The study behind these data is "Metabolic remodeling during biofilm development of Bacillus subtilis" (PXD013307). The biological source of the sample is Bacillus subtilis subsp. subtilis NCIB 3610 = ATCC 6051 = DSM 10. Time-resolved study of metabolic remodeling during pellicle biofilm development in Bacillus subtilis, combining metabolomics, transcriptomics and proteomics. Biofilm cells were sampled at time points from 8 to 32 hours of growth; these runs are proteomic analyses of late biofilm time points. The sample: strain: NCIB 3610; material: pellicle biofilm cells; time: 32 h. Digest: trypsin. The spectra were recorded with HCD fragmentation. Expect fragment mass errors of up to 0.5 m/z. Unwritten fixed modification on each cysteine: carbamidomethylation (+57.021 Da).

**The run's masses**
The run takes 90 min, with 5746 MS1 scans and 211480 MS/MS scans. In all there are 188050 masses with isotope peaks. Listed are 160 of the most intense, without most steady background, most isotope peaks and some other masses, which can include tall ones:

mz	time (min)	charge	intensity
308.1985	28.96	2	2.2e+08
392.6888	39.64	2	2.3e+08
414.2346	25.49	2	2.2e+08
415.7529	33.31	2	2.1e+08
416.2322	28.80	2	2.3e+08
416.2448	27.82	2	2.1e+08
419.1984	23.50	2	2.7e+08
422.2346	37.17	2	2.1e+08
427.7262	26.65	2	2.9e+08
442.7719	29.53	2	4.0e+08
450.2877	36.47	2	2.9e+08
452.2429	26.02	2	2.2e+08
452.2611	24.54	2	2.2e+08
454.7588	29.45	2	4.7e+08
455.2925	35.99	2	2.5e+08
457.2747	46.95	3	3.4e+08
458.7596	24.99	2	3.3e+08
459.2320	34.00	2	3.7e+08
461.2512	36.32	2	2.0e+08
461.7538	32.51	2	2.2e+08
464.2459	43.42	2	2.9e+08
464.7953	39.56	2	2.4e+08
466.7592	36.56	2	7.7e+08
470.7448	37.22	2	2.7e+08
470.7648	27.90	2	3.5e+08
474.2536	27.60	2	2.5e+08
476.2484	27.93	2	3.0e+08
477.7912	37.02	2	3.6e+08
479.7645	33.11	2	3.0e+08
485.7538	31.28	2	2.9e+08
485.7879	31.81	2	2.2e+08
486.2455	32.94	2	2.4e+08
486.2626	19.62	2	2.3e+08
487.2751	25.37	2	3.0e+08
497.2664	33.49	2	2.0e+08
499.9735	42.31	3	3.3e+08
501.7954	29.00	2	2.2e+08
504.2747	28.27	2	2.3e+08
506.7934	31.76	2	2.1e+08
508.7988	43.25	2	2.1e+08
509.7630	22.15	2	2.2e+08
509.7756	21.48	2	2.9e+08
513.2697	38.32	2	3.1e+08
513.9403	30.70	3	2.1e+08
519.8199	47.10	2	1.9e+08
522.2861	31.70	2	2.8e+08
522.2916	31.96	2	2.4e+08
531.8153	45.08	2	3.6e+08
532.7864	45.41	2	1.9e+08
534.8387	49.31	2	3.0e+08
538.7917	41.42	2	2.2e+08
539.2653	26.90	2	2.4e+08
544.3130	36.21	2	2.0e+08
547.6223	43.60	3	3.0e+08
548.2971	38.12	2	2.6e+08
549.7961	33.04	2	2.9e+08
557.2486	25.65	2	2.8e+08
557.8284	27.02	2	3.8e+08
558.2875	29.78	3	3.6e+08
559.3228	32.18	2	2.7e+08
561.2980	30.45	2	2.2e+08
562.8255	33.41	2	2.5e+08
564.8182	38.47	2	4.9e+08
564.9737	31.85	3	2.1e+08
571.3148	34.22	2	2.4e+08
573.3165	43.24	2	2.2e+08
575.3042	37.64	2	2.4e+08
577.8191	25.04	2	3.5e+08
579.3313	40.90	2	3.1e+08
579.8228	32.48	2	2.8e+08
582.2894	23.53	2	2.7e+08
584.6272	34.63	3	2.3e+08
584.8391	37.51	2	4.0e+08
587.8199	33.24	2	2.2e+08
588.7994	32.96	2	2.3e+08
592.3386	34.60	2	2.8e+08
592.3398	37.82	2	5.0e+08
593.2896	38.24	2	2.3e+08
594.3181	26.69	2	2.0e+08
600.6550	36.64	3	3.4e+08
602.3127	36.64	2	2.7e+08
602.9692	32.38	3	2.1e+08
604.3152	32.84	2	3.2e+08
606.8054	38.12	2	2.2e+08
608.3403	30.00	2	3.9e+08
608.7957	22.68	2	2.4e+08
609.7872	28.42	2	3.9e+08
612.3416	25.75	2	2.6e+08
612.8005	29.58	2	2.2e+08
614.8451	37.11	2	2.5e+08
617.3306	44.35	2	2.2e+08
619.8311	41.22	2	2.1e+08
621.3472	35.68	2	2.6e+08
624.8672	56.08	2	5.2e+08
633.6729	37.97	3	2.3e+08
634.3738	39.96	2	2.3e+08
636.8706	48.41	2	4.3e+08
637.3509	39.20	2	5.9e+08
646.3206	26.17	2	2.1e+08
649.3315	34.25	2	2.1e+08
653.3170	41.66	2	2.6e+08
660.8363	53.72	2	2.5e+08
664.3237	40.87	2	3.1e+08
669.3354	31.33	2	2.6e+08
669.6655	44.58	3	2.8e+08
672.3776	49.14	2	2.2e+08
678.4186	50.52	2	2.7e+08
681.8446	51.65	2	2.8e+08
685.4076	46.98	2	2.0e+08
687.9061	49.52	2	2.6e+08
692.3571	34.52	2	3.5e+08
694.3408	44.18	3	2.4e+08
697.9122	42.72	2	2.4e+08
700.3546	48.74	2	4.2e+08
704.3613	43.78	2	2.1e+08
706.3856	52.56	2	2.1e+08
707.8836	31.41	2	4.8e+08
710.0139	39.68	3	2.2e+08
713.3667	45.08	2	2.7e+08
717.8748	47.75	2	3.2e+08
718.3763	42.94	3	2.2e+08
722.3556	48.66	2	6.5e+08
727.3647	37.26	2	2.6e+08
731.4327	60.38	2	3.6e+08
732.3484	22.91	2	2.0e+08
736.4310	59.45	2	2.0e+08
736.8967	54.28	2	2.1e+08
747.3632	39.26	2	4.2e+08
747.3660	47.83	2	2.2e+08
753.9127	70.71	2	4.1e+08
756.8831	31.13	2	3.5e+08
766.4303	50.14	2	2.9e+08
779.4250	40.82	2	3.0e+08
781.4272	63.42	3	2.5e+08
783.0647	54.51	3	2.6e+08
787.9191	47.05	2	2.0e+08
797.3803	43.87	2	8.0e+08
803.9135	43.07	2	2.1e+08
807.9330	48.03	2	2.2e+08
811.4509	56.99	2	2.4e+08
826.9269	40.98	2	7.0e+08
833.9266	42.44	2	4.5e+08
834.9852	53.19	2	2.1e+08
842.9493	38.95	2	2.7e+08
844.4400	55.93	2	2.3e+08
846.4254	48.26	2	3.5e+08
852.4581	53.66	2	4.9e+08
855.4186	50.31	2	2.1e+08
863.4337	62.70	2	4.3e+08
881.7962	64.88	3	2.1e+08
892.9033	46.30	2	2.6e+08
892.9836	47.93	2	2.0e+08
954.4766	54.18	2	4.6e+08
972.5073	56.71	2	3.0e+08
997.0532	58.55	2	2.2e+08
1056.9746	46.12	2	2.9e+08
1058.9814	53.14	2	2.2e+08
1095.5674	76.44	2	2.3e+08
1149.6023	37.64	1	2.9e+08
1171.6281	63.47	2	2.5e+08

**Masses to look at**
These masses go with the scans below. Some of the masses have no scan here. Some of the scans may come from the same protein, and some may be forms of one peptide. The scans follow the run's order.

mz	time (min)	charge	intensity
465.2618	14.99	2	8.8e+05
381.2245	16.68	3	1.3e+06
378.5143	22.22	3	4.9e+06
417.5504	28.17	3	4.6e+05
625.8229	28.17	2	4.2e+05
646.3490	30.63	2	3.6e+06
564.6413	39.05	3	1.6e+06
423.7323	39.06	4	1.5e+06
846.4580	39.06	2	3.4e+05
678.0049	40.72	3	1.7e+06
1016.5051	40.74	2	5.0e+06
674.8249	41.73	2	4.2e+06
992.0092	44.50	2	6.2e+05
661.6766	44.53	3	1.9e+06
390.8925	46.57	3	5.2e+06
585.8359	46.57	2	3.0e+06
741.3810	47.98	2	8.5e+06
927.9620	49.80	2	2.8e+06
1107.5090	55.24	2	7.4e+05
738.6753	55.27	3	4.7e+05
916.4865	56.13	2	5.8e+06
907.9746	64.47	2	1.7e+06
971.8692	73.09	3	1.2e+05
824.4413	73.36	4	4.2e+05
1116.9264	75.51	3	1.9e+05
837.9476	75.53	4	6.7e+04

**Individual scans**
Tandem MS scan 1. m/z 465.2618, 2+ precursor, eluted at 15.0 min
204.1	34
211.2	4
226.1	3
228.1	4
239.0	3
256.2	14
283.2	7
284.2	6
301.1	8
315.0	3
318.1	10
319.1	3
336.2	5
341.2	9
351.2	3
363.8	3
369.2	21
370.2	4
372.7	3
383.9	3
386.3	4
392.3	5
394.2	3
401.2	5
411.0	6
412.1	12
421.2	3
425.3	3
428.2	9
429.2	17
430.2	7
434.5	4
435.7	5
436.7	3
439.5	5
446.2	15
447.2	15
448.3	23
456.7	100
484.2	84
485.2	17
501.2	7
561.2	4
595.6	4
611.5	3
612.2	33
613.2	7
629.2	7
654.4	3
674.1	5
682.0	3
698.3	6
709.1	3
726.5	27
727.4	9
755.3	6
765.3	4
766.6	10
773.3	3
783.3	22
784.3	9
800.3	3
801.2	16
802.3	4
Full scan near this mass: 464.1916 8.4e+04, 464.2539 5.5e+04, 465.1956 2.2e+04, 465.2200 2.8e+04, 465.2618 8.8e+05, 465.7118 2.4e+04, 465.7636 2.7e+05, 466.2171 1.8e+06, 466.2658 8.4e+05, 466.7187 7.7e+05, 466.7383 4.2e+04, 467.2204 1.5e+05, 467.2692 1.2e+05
Fragment annotation: 204.1 y(2) | 318.1 y(3) | 446.2 y(4) | 561.2 y(5) | 256.2 b(2) | 369.2 b(3) | 484.2 b(4) | 612.2 b(5) | 726.5 b(6) | 783.3 b(7) | 301.1 y(3)-17 | 428.2 y(4)-18 | 429.2 y(4)-17 | 239.0 b(2)-17 | 351.2 b(3)-18 | 228.1 a(2) | 341.2 a(3) | 370.2 b(3) M+1 | 430.2 y(4)-17 M+1 | 485.2 b(4) M+1 | 613.2 b(5) M+1 | 727.4 b(6) M+1 | 784.3 b(7) M+1
Likeliest peptide: RVLDQNGK
Conf.: 99%
Lower-ranked matches: none in contention
From: Transcriptional regulator CtsR (ctsR, P37568)

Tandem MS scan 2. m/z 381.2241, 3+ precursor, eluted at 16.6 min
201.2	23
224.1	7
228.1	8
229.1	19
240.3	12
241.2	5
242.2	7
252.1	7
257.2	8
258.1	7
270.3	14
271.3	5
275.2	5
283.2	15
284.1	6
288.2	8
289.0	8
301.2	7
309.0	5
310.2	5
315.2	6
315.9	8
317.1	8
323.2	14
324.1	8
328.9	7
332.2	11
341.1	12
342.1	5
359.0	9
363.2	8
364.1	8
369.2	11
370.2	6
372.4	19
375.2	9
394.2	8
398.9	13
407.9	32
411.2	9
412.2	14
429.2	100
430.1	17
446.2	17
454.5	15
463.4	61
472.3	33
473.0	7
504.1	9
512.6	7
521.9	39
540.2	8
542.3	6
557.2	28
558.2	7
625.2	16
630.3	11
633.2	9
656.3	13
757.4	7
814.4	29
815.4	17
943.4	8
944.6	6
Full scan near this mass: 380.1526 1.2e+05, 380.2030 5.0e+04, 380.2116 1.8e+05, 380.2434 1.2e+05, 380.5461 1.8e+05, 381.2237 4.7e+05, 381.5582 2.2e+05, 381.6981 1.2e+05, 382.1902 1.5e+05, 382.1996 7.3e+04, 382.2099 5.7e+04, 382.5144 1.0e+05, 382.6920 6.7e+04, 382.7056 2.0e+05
Fragment annotation: 275.2 y(2) | 332.2 y(3) | 429.2 y(4) | 557.2 y(5) | 656.3 y(6) | 757.4 y(7) | 814.4 y(8) | 407.9 y(8)^2+ | 943.4 y(9) | 472.3 y(9)^2+ | 521.9 y(10)^2+ | 257.2 y(2)-18 | 411.2 y(4)-18 | 412.2 y(4)-17 | 463.4 y(9)-18^2+ | 375.2 precursor-18^3+ | 430.1 y(4) M+1 | 558.2 y(5) M+1 | 815.4 y(8) M+1 | 944.6 y(9) M+1
Likeliest peptide: VVEGTVKPGQK
Conf.: 99%
Lower-ranked matches: none in contention
From: Elongation factor 4 (lepA, P37949)

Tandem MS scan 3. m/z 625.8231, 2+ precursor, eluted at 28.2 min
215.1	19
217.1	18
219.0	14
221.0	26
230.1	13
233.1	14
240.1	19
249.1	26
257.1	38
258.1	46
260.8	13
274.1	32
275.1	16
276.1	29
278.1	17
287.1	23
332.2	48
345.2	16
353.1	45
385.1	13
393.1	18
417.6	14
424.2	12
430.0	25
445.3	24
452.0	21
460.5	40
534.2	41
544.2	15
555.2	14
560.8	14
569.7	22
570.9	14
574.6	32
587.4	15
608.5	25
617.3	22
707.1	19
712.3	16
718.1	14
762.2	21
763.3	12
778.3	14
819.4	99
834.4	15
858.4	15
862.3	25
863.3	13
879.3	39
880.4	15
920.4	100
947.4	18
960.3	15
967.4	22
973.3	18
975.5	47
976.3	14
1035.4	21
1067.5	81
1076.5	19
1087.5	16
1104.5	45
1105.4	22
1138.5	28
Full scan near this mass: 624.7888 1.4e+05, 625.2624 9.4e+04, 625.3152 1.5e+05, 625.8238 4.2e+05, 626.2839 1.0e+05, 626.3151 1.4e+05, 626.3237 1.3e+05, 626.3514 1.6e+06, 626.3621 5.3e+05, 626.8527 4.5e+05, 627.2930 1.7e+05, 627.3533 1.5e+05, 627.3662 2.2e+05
Fragment annotation: 276.1 y(2) | 858.4 y(7) | 278.1 b(2) | 393.1 b(3) | 862.3 b(7) | 975.5 b(8) | 1104.5 b(9) | 258.1 y(2)-18 | 834.4 a(7) | 1076.5 a(9) | 1087.5 y(9) or b(9)-17 | 863.3 b(7) M+1 | 976.3 b(8) M+1 | 1105.4 b(9) M+1
Likeliest peptide: YNDLREALEK
Conf.: 99%
Lower-ranked matches: none in contention
From: Elongation factor 4 (lepA, P37949)

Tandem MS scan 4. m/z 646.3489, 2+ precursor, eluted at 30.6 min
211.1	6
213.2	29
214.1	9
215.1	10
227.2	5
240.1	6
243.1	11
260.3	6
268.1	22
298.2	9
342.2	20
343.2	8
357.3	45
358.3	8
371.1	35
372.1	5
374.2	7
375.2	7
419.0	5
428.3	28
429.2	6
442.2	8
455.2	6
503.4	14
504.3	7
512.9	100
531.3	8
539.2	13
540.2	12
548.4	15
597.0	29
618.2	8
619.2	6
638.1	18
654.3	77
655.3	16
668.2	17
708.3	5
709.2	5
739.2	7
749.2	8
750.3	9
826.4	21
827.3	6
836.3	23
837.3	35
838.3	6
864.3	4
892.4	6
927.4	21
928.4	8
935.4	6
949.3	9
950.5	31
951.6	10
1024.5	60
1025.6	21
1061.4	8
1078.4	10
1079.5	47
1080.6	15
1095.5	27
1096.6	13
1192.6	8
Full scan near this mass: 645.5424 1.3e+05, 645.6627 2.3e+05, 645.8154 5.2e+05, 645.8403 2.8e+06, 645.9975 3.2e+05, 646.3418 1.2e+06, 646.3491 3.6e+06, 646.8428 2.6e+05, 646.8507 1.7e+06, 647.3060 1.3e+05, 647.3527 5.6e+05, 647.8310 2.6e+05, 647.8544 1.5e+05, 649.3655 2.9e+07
Fragment annotation: 260.3 y(2) | 357.3 y(3) | 428.3 y(4) | 654.3 y(6) | 826.4 y(8) | 927.4 y(9) | 1024.5 y(10) | 512.9 y(10)^2+ | 1095.5 y(11) | 548.4 y(11)^2+ | 1192.6 y(12) | 597.0 y(12)^2+ | 268.1 b(3) | 864.3 b(9) | 935.4 b(10) | 243.1 y(2)-17 | 455.2 y(9)-18^2+ | 240.1 a(3) | 539.2 y(5)-18 or y(11)-18^2+ | 358.3 y(3) M+1 | 429.2 y(4) M+1 | 655.3 y(6) M+1 | 827.3 y(8) M+1 | 928.4 y(9) M+1 | 1025.6 y(10) M+1 | 1096.6 y(11) M+1
Likeliest peptide: VPAPTGDPEAPLK
Conf.: 99%
Lower-ranked matches: none in contention
From: Elongation factor 4 (lepA, P37949)

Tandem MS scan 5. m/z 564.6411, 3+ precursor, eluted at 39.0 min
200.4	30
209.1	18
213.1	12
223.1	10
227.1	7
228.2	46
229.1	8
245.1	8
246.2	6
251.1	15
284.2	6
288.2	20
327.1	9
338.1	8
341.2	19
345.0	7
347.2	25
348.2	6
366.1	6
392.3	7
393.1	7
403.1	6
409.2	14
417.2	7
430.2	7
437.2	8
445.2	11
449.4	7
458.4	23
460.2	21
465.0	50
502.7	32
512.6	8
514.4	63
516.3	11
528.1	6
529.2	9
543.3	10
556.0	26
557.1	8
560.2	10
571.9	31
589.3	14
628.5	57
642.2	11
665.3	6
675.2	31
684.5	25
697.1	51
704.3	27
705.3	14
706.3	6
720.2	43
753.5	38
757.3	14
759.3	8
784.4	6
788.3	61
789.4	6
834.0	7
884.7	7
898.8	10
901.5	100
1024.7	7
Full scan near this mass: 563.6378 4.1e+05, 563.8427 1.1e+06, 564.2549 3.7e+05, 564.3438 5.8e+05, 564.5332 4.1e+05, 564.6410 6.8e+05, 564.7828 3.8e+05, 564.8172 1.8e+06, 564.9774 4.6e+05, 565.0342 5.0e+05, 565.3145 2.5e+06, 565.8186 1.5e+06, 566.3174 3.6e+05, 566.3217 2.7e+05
Fragment annotation: 288.2 y(2) | 417.2 y(3) | 209.1 y(3)^2+ | 514.4 y(8)^2+ | 571.9 y(9)^2+ | 628.5 y(10)^2+ | 697.1 y(11)^2+ | 465.0 y(11)^3+ | 753.5 y(12)^2+ | 437.2 b(4) | 665.3 b(6) | 759.3 b(13)^2+ | 409.2 y(6)^2+ or a(4) | 502.7 b(9)^2+ or y(12)^3+
Likeliest peptide: SVLHIDLPERDELR
Conf.: 99%
Lower-ranked matches: none in contention
From: Transcriptional regulator CtsR (ctsR, P37568)

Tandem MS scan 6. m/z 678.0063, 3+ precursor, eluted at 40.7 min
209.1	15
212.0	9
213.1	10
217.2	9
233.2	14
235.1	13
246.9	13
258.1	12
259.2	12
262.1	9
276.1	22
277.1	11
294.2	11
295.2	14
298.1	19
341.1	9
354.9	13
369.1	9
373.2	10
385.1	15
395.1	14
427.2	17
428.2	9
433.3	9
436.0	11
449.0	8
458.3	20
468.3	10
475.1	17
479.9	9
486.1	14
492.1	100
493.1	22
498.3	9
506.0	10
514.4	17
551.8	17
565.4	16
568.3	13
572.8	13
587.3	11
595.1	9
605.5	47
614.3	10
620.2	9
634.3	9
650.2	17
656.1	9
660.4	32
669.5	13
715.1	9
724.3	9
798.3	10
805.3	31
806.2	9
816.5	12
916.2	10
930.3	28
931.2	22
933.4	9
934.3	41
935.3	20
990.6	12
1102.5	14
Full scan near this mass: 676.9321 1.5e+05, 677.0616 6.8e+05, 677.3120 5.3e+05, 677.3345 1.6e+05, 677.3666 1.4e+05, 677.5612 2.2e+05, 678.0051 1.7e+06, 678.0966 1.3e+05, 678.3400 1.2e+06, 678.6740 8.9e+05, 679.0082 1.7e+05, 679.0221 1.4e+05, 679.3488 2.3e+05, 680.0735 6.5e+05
Fragment annotation: 395.1 y(3) | 492.1 y(4) | 805.3 y(7) | 934.3 y(8) | 1102.5 y(10) | 551.8 y(10)^2+ | 486.1 b(5) | 816.5 b(9) | 930.3 b(10) | 514.4 b(11)^2+ | 614.3 b(13)^2+ | 475.1 y(4)-17 | 798.3 b(9)-18 | 373.2 b(4) or b(8)^2+ | 587.3 b(6) or y(5)-18 | 605.5 b(13)-18^2+ or y(5) | 493.1 y(4) M+1 | 806.2 y(7) M+1 | 935.3 y(8) M+1
Likeliest peptide: VGDTITSAANPAEEALPGYR
Conf.: 99%
Lower-ranked matches: none in contention
From: Elongation factor 4 (lepA, P37949)

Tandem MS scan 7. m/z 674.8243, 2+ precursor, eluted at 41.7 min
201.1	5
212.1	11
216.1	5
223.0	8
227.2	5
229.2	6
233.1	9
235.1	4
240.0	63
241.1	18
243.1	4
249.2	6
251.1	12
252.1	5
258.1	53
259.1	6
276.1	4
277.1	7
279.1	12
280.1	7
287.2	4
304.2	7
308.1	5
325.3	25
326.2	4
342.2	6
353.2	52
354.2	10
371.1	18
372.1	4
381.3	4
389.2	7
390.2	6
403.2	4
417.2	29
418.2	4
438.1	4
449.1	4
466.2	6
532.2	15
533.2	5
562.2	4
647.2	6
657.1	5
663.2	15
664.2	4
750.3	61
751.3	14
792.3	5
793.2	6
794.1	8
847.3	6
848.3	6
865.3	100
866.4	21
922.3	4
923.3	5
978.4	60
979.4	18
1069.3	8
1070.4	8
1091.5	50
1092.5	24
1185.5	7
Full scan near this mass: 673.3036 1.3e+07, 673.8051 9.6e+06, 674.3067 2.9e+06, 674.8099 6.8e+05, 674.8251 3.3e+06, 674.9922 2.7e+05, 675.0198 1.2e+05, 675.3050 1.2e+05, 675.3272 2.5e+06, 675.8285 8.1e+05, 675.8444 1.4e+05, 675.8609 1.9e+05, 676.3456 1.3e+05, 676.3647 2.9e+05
Fragment annotation: 304.2 y(2) | 417.2 y(3) | 532.2 y(4) | 663.2 y(5) | 750.3 y(6) | 865.3 y(7) | 978.4 y(8) | 1091.5 y(9) | 258.1 b(2) | 371.1 b(3) | 847.3 y(7)-18 | 240.0 b(2)-18 | 353.2 b(3)-18 | 466.2 b(4)-18 | 372.1 b(3) M+1 | 418.2 y(3) M+1 | 533.2 y(4) M+1 | 664.2 y(5) M+1 | 751.3 y(6) M+1 | 866.4 y(7) M+1 | 979.4 y(8) M+1 | 1092.5 y(9) M+1
Likeliest peptide: EQLLDSMDLER
Conf.: 99%
Lower-ranked matches: none in contention
From: Elongation factor 4 (lepA, P37949)

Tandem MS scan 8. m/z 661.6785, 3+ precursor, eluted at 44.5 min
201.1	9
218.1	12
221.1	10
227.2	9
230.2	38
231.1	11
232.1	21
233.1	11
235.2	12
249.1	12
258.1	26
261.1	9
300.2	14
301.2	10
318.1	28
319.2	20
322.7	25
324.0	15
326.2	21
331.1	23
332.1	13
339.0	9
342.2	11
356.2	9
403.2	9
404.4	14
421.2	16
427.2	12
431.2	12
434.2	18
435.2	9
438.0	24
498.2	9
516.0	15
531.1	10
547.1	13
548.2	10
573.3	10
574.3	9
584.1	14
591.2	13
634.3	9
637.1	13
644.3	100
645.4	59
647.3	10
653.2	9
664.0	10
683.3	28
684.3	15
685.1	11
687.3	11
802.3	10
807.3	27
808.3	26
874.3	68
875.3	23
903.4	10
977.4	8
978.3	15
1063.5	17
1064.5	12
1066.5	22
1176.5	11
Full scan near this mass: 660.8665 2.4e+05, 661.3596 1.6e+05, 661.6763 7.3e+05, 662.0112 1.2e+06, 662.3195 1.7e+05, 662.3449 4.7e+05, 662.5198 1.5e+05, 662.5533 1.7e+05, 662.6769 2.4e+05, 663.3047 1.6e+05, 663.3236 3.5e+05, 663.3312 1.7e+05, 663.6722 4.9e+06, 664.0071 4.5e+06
Fragment annotation: 218.1 y(2) | 319.2 y(3) | 434.2 y(4) | 644.3 y(6) | 322.7 y(6)^2+ | 807.3 y(7) | 404.4 y(7)^2+ | 356.2 b(3) | 227.2 b(4)^2+ | 683.3 b(6) | 342.2 b(6)^2+ | 1063.5 b(9) | 1176.5 b(10) | 201.1 y(2)-17 | 874.3 b(15)-18^2+ | 684.3 b(6) M+1 | 1064.5 b(9) M+1
Likeliest peptide: KLNPMVYCGLYPIDTAK
Conf.: 99%
Lower-ranked matches: none in contention
From: Elongation factor 4 (lepA, P37949)

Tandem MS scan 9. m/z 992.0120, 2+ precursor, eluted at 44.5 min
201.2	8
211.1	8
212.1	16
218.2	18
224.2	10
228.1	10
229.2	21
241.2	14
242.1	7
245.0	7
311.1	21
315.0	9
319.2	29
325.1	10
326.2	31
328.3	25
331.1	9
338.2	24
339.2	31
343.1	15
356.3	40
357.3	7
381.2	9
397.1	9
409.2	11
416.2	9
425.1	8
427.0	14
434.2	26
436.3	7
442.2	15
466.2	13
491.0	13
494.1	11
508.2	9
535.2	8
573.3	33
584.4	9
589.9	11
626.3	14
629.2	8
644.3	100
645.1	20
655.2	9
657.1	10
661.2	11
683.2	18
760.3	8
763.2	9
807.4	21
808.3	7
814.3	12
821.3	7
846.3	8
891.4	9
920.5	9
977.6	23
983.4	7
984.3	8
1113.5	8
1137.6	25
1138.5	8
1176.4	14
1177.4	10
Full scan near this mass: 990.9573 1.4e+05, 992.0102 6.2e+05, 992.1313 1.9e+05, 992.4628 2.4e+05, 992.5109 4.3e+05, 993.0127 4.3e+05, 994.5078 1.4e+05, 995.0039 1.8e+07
The same neutral mass as scan 8, in a different charge state and at about the same time. Shared peaks include scan 8's b(3), b(6), b(10), y(2), y(3), y(4), y(6) and y(7).
Fragment annotation: 218.2 y(2) | 319.2 y(3) | 434.2 y(4) | 644.3 y(6) | 807.4 y(7) | 920.5 y(8) | 977.6 y(9) | 1137.6 y(10) | 814.3 y(14)^2+ | 356.3 b(3) | 584.4 b(5) | 683.2 b(6) | 846.3 b(7) | 1176.4 b(10) | 201.2 y(2)-17 | 416.2 y(4)-18 | 626.3 y(6)-18 | 224.2 b(2)-18 | 338.2 b(3)-18 | 339.2 b(3)-17 | 436.3 b(4)-17 | 328.3 a(3) | 655.2 a(6) | 357.3 b(3) M+1 | 645.1 y(6) M+1 | 808.3 y(7) M+1 | 1138.5 y(10) M+1 | 1177.4 b(10) M+1
Likeliest peptide: KLNPMVYCGLYPIDTAK
Conf.: 99%
Lower-ranked matches: none in contention
From: Elongation factor 4 (lepA, P37949)

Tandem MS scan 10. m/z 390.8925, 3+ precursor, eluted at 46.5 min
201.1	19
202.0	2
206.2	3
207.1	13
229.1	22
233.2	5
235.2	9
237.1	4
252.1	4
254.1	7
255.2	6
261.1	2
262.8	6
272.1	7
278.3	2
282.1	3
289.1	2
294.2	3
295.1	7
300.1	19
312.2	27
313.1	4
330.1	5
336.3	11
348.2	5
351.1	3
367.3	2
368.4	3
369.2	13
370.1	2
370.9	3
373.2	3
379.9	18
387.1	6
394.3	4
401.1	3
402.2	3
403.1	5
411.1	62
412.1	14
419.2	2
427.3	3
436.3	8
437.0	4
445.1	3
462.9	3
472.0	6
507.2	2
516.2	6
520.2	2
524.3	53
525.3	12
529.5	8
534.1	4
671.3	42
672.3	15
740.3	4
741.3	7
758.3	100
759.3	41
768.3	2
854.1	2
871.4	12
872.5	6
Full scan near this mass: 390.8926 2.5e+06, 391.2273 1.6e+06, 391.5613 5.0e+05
Fragment annotation: 312.2 y(2) | 411.1 y(3) | 524.3 y(4) | 671.3 y(5) | 336.3 y(5)^2+ | 758.3 y(6) | 379.9 y(6)^2+ | 871.4 y(7) | 436.3 y(7)^2+ | 229.1 b(2) | 300.1 b(3) | 207.1 b(4)^2+ | 282.1 b(3)-18 | 201.1 a(2) | 272.1 a(3) | 412.1 y(3) M+1 | 525.3 y(4) M+1 | 672.3 y(5) M+1 | 759.3 y(6) M+1 | 872.5 y(7) M+1
Likeliest peptide: IDALSFIVHR
Conf.: 99%
Lower-ranked matches: none in contention
From: Elongation factor 4 (lepA, P37949)

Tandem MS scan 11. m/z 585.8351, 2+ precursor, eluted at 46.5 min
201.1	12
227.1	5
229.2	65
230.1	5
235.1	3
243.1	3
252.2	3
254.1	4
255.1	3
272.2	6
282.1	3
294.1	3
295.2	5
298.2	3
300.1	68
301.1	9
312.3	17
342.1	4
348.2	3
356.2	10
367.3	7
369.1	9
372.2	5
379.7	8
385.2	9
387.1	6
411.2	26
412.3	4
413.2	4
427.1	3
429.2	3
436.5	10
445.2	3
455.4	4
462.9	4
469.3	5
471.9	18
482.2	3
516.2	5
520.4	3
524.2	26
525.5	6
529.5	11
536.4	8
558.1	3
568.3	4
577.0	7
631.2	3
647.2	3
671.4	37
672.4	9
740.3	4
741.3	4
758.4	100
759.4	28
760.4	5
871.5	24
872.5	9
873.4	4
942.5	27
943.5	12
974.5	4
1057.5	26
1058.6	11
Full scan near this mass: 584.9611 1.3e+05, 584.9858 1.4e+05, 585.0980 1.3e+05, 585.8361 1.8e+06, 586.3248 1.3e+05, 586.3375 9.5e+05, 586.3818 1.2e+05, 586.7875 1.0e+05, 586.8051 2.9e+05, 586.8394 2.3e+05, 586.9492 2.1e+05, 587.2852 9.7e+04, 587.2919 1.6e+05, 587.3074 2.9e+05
The same neutral mass as scan 10, at another charge and at about the same time. Shared peaks include that scan's y(2), y(3), y(4), y(5), y(6), y(6)^2+, y(7) and y(7)^2+.
Fragment annotation: 312.3 y(2) | 411.2 y(3) | 524.2 y(4) | 671.4 y(5) | 758.4 y(6) | 379.7 y(6)^2+ | 871.5 y(7) | 436.5 y(7)^2+ | 942.5 y(8) | 471.9 y(8)^2+ | 1057.5 y(9) | 529.5 y(9)^2+ | 229.2 b(2) | 300.1 b(3) | 413.2 b(4) | 647.2 b(6) | 760.4 b(7) | 294.1 y(2)-18 | 295.2 y(2)-17 | 740.3 y(6)-18 | 741.3 y(6)-17 | 282.1 b(3)-18 | 482.2 b(5)-18 | 201.1 a(2) | 272.2 a(3) | 385.2 a(4) | 412.3 y(3) M+1 | 672.4 y(5) M+1 | 759.4 y(6) M+1 | 872.5 y(7) M+1 | 943.5 y(8) M+1 | 1058.6 y(9) M+1
Likeliest peptide: IDALSFIVHR
Conf.: 99%
Lower-ranked matches: none in contention
From: Elongation factor 4 (lepA, P37949)

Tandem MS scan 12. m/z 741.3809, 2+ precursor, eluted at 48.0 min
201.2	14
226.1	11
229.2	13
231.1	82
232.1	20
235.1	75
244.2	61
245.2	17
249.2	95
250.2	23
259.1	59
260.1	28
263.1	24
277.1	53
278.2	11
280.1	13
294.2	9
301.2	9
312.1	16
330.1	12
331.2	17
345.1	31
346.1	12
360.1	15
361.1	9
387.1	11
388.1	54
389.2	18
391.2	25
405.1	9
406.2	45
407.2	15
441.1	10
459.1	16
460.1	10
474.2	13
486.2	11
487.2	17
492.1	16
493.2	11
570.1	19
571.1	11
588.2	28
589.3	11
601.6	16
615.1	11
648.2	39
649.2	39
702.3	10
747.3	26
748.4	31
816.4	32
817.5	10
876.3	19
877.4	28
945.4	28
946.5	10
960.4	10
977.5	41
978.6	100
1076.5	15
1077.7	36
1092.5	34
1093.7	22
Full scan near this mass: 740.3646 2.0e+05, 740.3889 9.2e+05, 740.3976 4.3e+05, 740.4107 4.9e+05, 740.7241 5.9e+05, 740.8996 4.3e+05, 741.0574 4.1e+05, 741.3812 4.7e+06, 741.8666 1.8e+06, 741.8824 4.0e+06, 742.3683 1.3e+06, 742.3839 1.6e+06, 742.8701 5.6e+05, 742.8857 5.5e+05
Fragment annotation: 244.2 y(2) | 345.1 y(3) | 492.1 y(4) | 648.2 y(6) | 747.3 y(7) | 876.3 y(8) | 977.5 y(9) | 1076.5 y(10) | 277.1 b(2) | 406.2 b(3) | 226.1 y(2)-18 | 474.2 y(4)-18 | 960.4 y(9)-17 | 259.1 b(2)-18 | 388.1 b(3)-18 | 487.2 b(4)-18 | 588.2 b(5)-18 | 249.2 a(2) | 389.2 b(3)-18 M+1 | 407.2 b(3) M+1 | 589.3 b(5)-18 M+1
Likeliest peptide: EFEVTEVGVFTPK
Conf.: 99%
Lower-ranked matches: none in contention
From: Elongation factor 4 (lepA, P37949)

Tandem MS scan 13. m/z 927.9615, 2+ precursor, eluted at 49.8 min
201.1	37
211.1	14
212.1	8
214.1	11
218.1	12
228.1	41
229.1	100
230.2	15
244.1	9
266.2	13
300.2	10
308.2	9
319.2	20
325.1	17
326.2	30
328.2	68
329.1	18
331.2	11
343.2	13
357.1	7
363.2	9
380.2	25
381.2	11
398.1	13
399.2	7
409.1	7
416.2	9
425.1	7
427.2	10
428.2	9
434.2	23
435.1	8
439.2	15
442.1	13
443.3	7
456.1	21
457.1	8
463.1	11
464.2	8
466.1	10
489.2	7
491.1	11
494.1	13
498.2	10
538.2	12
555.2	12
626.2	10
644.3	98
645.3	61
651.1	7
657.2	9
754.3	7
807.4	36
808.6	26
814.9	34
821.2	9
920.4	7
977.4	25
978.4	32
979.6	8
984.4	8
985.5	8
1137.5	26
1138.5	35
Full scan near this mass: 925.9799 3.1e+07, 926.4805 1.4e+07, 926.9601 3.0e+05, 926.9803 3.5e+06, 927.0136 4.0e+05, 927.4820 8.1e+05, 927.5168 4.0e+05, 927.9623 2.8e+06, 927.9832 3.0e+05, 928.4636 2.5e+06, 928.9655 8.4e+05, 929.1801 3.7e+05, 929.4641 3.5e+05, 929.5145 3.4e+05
Relative to scan 9, the neutral mass is about 128.10 Da lighter. Shared peaks include that scan's y(2), y(3), y(4), y(6), y(7), y(8), y(9) and y(10). Moved by the same mass: that scan's b(3) to 228.1 (b(2) here), b(5) to 456.1 (b(4) here), b(6) to 555.2 (b(5) here).
Fragment annotation: 218.1 y(2) | 319.2 y(3) | 434.2 y(4) | 644.3 y(6) | 807.4 y(7) | 920.4 y(8) | 977.4 y(9) | 489.2 y(9)^2+ | 1137.5 y(10) | 814.9 y(14)^2+ | 228.1 b(2) | 325.1 b(3) | 456.1 b(4) | 555.2 b(5) | 416.2 y(4)-18 | 626.2 y(6)-18 | 211.1 b(2)-17 | 308.2 b(3)-17 | 439.2 b(4)-17 | 538.2 b(5)-17 | 435.1 y(4) M+1 | 457.1 b(4) M+1
Likeliest peptide: LNPMVYCGLYPIDTAK
Conf.: 99%
Lower-ranked matches: none in contention
From: Elongation factor 4 (lepA, P37949)

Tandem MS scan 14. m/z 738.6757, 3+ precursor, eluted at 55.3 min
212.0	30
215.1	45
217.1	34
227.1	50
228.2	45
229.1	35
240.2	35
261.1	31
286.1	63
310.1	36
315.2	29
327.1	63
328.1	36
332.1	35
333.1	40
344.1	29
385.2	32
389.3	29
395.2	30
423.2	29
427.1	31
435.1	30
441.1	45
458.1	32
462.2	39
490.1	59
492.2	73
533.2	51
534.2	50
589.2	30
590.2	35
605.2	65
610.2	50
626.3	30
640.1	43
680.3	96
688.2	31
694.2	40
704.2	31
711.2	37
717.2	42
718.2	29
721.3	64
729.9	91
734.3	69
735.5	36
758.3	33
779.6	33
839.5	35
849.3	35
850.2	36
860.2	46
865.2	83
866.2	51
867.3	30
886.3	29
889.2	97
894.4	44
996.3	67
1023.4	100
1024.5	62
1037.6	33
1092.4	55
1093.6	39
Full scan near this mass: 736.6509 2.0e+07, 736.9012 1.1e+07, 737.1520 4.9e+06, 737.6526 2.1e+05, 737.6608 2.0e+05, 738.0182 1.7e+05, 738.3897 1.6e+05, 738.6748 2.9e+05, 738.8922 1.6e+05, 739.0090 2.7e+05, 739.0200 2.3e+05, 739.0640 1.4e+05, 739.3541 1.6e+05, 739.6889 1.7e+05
Fragment annotation: 332.1 y(3) | 492.2 y(4) | 605.2 y(5) | 734.3 y(6) | 865.2 y(7) | 1092.4 y(10) | 435.1 b(4) | 860.2 b(8) | 1023.4 b(9) | 590.2 b(11)^2+ | 315.2 y(3)-17 | 866.2 y(7) M+1 | 1024.5 b(9) M+1 | 1093.6 y(10) M+1
Likeliest peptide: ATMMVPNDYVGAVMELCQGK
Conf.: 99%
Lower-ranked matches: none in contention
From: Elongation factor 4 (lepA, P37949)

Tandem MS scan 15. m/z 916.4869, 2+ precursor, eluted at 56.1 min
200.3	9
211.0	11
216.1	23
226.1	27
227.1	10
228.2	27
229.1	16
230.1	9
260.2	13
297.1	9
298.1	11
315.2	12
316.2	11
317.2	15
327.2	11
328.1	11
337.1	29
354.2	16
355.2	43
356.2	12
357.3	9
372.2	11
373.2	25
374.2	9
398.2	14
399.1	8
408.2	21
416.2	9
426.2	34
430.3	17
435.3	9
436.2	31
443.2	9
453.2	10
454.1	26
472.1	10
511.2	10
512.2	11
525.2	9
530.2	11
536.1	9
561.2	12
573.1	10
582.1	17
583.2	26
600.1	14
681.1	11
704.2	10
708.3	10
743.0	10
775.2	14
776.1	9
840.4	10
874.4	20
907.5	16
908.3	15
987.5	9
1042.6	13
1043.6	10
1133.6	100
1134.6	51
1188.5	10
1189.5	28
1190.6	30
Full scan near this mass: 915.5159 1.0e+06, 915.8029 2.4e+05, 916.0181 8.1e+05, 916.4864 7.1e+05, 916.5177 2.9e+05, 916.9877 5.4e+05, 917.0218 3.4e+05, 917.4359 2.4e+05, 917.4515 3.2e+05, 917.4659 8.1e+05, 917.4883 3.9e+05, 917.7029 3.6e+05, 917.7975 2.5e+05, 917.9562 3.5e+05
Fragment annotation: 260.2 y(2) | 430.3 y(4) | 561.2 y(5) | 708.3 y(6) | 1133.6 y(10) | 228.2 b(2) | 372.2 b(4) | 211.0 b(2)-17 | 354.2 b(4)-18 | 355.2 b(4)-17 | 453.2 b(5)-18 | 454.1 b(5)-17 | 443.2 a(5) | 356.2 b(4)-17 M+1 | 1134.6 y(10) M+1
Likeliest peptide: QVGSVEVPQEAFMAVLK
Conf.: 95%
Lower-ranked matches: none in contention
From: Elongation factor 4 (lepA, P37949)

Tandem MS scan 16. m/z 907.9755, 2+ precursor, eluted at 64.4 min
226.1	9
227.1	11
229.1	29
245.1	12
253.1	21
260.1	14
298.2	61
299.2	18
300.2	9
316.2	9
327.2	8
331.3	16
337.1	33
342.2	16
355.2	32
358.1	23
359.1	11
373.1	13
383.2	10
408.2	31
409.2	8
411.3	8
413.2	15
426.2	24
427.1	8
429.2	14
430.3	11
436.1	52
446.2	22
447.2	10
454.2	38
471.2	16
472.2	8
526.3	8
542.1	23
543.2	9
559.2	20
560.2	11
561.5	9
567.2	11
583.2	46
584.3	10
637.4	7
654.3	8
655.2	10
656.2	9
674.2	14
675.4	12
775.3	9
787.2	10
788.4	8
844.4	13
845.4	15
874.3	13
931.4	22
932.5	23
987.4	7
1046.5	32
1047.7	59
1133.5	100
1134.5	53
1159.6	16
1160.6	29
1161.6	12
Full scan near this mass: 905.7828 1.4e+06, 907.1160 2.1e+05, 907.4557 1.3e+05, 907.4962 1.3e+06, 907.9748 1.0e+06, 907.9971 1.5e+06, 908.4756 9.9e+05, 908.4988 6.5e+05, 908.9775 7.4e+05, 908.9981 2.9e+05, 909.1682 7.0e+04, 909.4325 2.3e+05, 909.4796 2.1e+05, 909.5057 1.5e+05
Relative to scan 15, the neutral mass is about 17.02 Da lighter. Recurring here: scan 15's y(2), y(5) and y(10). Moved by the same mass: that scan's b(4) to 355.2.
Fragment annotation: 260.1 y(2) | 561.5 y(5) | 1133.5 y(10) | 355.2 b(4) | 454.2 b(5) | 583.2 b(6) | 342.2 y(3)-17 | 413.2 y(4)-17 | 337.1 b(4)-18 | 436.1 b(5)-18 | 327.2 a(4) | 426.2 a(5) | 654.3 a(7) | 584.3 b(6) M+1 | 1134.5 y(10) M+1
Likeliest peptide: (pyro)-QVGSVEVPQEAFMAVLK
Conf.: 99%
Lower-ranked matches: none in contention
From: Elongation factor 4 (lepA, P37949)

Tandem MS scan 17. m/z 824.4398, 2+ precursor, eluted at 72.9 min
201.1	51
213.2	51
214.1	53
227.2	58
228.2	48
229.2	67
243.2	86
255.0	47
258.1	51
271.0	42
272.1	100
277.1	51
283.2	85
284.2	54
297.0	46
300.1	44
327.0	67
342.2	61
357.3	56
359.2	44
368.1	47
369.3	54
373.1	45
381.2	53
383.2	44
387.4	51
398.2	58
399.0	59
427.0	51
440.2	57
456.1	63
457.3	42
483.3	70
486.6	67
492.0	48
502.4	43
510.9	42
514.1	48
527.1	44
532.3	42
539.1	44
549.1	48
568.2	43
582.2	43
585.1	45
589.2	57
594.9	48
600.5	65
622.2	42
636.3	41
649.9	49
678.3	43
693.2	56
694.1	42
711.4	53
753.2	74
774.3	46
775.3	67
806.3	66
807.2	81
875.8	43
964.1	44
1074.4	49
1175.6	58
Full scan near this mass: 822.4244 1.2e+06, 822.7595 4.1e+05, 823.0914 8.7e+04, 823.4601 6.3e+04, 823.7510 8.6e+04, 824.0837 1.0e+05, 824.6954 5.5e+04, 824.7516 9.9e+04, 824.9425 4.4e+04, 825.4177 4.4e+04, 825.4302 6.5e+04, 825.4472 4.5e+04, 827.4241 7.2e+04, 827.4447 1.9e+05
Fragment annotation: nothing assigned
Likeliest peptide: no peptide assigned

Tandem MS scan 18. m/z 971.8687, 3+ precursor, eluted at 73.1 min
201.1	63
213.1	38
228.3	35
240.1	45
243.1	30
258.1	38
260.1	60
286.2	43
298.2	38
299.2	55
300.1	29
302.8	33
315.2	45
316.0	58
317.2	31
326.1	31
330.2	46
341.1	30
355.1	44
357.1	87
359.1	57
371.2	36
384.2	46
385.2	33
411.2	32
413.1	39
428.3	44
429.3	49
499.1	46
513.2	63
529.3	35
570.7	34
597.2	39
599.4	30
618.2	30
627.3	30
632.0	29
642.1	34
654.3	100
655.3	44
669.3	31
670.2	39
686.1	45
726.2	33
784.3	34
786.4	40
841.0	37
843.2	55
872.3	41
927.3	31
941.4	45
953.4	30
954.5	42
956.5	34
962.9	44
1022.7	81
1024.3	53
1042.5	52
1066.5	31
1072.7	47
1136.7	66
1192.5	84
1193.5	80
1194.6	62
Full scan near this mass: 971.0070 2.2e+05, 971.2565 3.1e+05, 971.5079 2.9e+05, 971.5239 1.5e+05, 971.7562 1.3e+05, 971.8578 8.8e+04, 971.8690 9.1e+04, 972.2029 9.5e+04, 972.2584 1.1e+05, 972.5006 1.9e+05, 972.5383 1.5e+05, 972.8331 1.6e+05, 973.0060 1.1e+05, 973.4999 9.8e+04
Against scan 4, this peptide measures about 1621.90 Da heavier. Shared peaks include that scan's y(2), y(3), y(4), y(6), y(9), y(10) and y(12).
Fragment annotation: 260.1 y(2) | 357.1 y(3) | 428.3 y(4) | 654.3 y(6) | 927.3 y(9) | 1024.3 y(10) | 1192.5 y(12) | 1066.5 y(20)^2+ | 299.2 b(4) | 670.2 b(7) | 243.1 y(2)-17 | 655.3 y(6) M+1 | 1193.5 y(12) M+1
Likeliest peptide: AGIGIEEILEQIVEKVPAPTGDPEAPLK
Conf.: 90%
Lower-ranked matches: none in contention
From: Elongation factor 4 (lepA, P37949)

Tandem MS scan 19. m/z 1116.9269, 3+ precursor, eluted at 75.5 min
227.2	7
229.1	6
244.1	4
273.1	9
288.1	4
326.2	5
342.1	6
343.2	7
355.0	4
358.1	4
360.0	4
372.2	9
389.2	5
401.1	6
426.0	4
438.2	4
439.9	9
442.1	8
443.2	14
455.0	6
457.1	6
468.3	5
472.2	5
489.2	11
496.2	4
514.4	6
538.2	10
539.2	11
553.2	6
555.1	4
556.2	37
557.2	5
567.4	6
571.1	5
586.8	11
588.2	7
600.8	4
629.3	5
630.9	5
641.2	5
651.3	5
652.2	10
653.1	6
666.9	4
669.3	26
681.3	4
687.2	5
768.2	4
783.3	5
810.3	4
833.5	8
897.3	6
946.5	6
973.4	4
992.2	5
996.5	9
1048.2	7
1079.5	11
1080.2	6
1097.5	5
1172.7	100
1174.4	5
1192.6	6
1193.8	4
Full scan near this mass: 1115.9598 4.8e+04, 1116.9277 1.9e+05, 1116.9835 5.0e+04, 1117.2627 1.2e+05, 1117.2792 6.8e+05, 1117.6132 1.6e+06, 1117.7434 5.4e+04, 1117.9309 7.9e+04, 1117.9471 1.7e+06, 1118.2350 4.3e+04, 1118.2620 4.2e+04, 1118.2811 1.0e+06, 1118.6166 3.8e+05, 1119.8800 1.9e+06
Fragment annotation: 288.1 y(2) | 401.1 y(3) | 514.4 y(4) | 629.3 y(5) | 1048.2 y(19)^2+ | 360.0 b(3) | 489.2 b(4) | 588.2 b(5) | 687.2 b(6) | 229.1 b(2)-17 | 342.1 b(3)-18 | 343.2 b(3)-17 | 472.2 b(4)-17 | 669.3 b(6)-18
Likeliest peptide: MNNEVVLINNIISQINTHLSQAASDDIILR
Conf.: 90%
Lower-ranked matches: none in contention
From: Transcriptional regulator CtsR (ctsR, P37568)

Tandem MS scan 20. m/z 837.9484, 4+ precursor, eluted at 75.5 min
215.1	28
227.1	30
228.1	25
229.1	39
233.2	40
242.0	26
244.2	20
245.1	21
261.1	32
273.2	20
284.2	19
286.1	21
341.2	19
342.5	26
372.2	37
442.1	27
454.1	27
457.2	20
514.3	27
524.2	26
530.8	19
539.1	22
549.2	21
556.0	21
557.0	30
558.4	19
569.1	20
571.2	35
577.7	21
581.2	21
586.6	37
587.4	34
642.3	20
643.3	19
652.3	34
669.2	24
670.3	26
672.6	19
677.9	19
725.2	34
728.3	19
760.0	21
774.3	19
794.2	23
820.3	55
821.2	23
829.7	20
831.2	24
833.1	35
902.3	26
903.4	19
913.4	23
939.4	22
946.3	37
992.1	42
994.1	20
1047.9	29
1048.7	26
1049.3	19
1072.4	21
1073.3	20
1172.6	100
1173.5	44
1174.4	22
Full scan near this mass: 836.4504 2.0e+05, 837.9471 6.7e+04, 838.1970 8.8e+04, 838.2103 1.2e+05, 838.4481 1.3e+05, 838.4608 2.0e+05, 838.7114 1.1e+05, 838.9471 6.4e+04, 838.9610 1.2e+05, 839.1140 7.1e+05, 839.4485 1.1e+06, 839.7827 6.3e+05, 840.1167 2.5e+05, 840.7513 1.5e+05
Fragment annotation: 514.3 y(4) | 902.3 y(8) | 913.4 b(8) | 229.1 b(2)-17 | 670.3 b(6)-17 | 571.2 b(5)-17 or b(10)^2+ | 903.4 y(8) M+1
Likeliest peptide: MNNEVVLINNIISQINTHLSQAASDDIILR
Conf.: 60%
Lower-ranked matches: none in contention
From: Transcriptional regulator CtsR (ctsR, P37568), if the peptide is right

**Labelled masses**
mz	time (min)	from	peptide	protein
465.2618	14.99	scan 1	RVLDQNGK	ctsR
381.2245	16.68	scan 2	VVEGTVKPGQK	lepA
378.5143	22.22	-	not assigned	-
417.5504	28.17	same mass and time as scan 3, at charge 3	YNDLREALEK	lepA
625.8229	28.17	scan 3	YNDLREALEK	lepA
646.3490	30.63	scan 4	VPAPTGDPEAPLK	lepA
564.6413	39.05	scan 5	SVLHIDLPERDELR	ctsR
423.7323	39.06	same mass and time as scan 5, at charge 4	SVLHIDLPERDELR	ctsR
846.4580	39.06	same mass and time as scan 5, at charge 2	SVLHIDLPERDELR	ctsR
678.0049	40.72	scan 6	VGDTITSAANPAEEALPGYR	lepA
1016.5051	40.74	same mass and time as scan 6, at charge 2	VGDTITSAANPAEEALPGYR	lepA
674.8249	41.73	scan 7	EQLLDSMDLER	lepA
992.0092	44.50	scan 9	KLNPMVYCGLYPIDTAK	lepA
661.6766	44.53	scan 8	KLNPMVYCGLYPIDTAK	lepA
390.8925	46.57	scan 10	IDALSFIVHR	lepA
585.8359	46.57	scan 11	IDALSFIVHR	lepA
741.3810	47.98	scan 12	EFEVTEVGVFTPK	lepA
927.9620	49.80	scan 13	LNPMVYCGLYPIDTAK	lepA
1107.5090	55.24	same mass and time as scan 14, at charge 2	ATMMVPNDYVGAVMELCQGK	lepA
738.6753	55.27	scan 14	ATMMVPNDYVGAVMELCQGK	lepA
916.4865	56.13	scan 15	QVGSVEVPQEAFMAVLK	lepA
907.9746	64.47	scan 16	(pyro)-QVGSVEVPQEAFMAVLK	lepA
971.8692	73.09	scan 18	AGIGIEEILEQIVEKVPAPTGDPEAPLK	lepA
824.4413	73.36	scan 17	not assigned	-
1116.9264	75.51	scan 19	MNNEVVLINNIISQINTHLSQAASDDIILR	ctsR
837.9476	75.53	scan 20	MNNEVVLINNIISQINTHLSQAASDDIILR (uncertain)	ctsR, if the peptide is right

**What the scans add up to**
- Scans 1, 5 and 19: 3 peptides of Transcriptional regulator CtsR (ctsR, P37568). These scans cover residues 15-22, 76-105 and 127-140 of its 154 residues. Scan 20 may belong here too.
- Scans 2, 3, 4, 6, 7, 8, 9, 10, 11, 12, 13, 14, 15, 16 and 18: 12 peptides of Elongation factor 4 (lepA, P37949). These scans cover residues 48-58, 175-202, 222-232, 241-253, 280-326, 416-435, 503-512 and 588-604 of its 612 residues.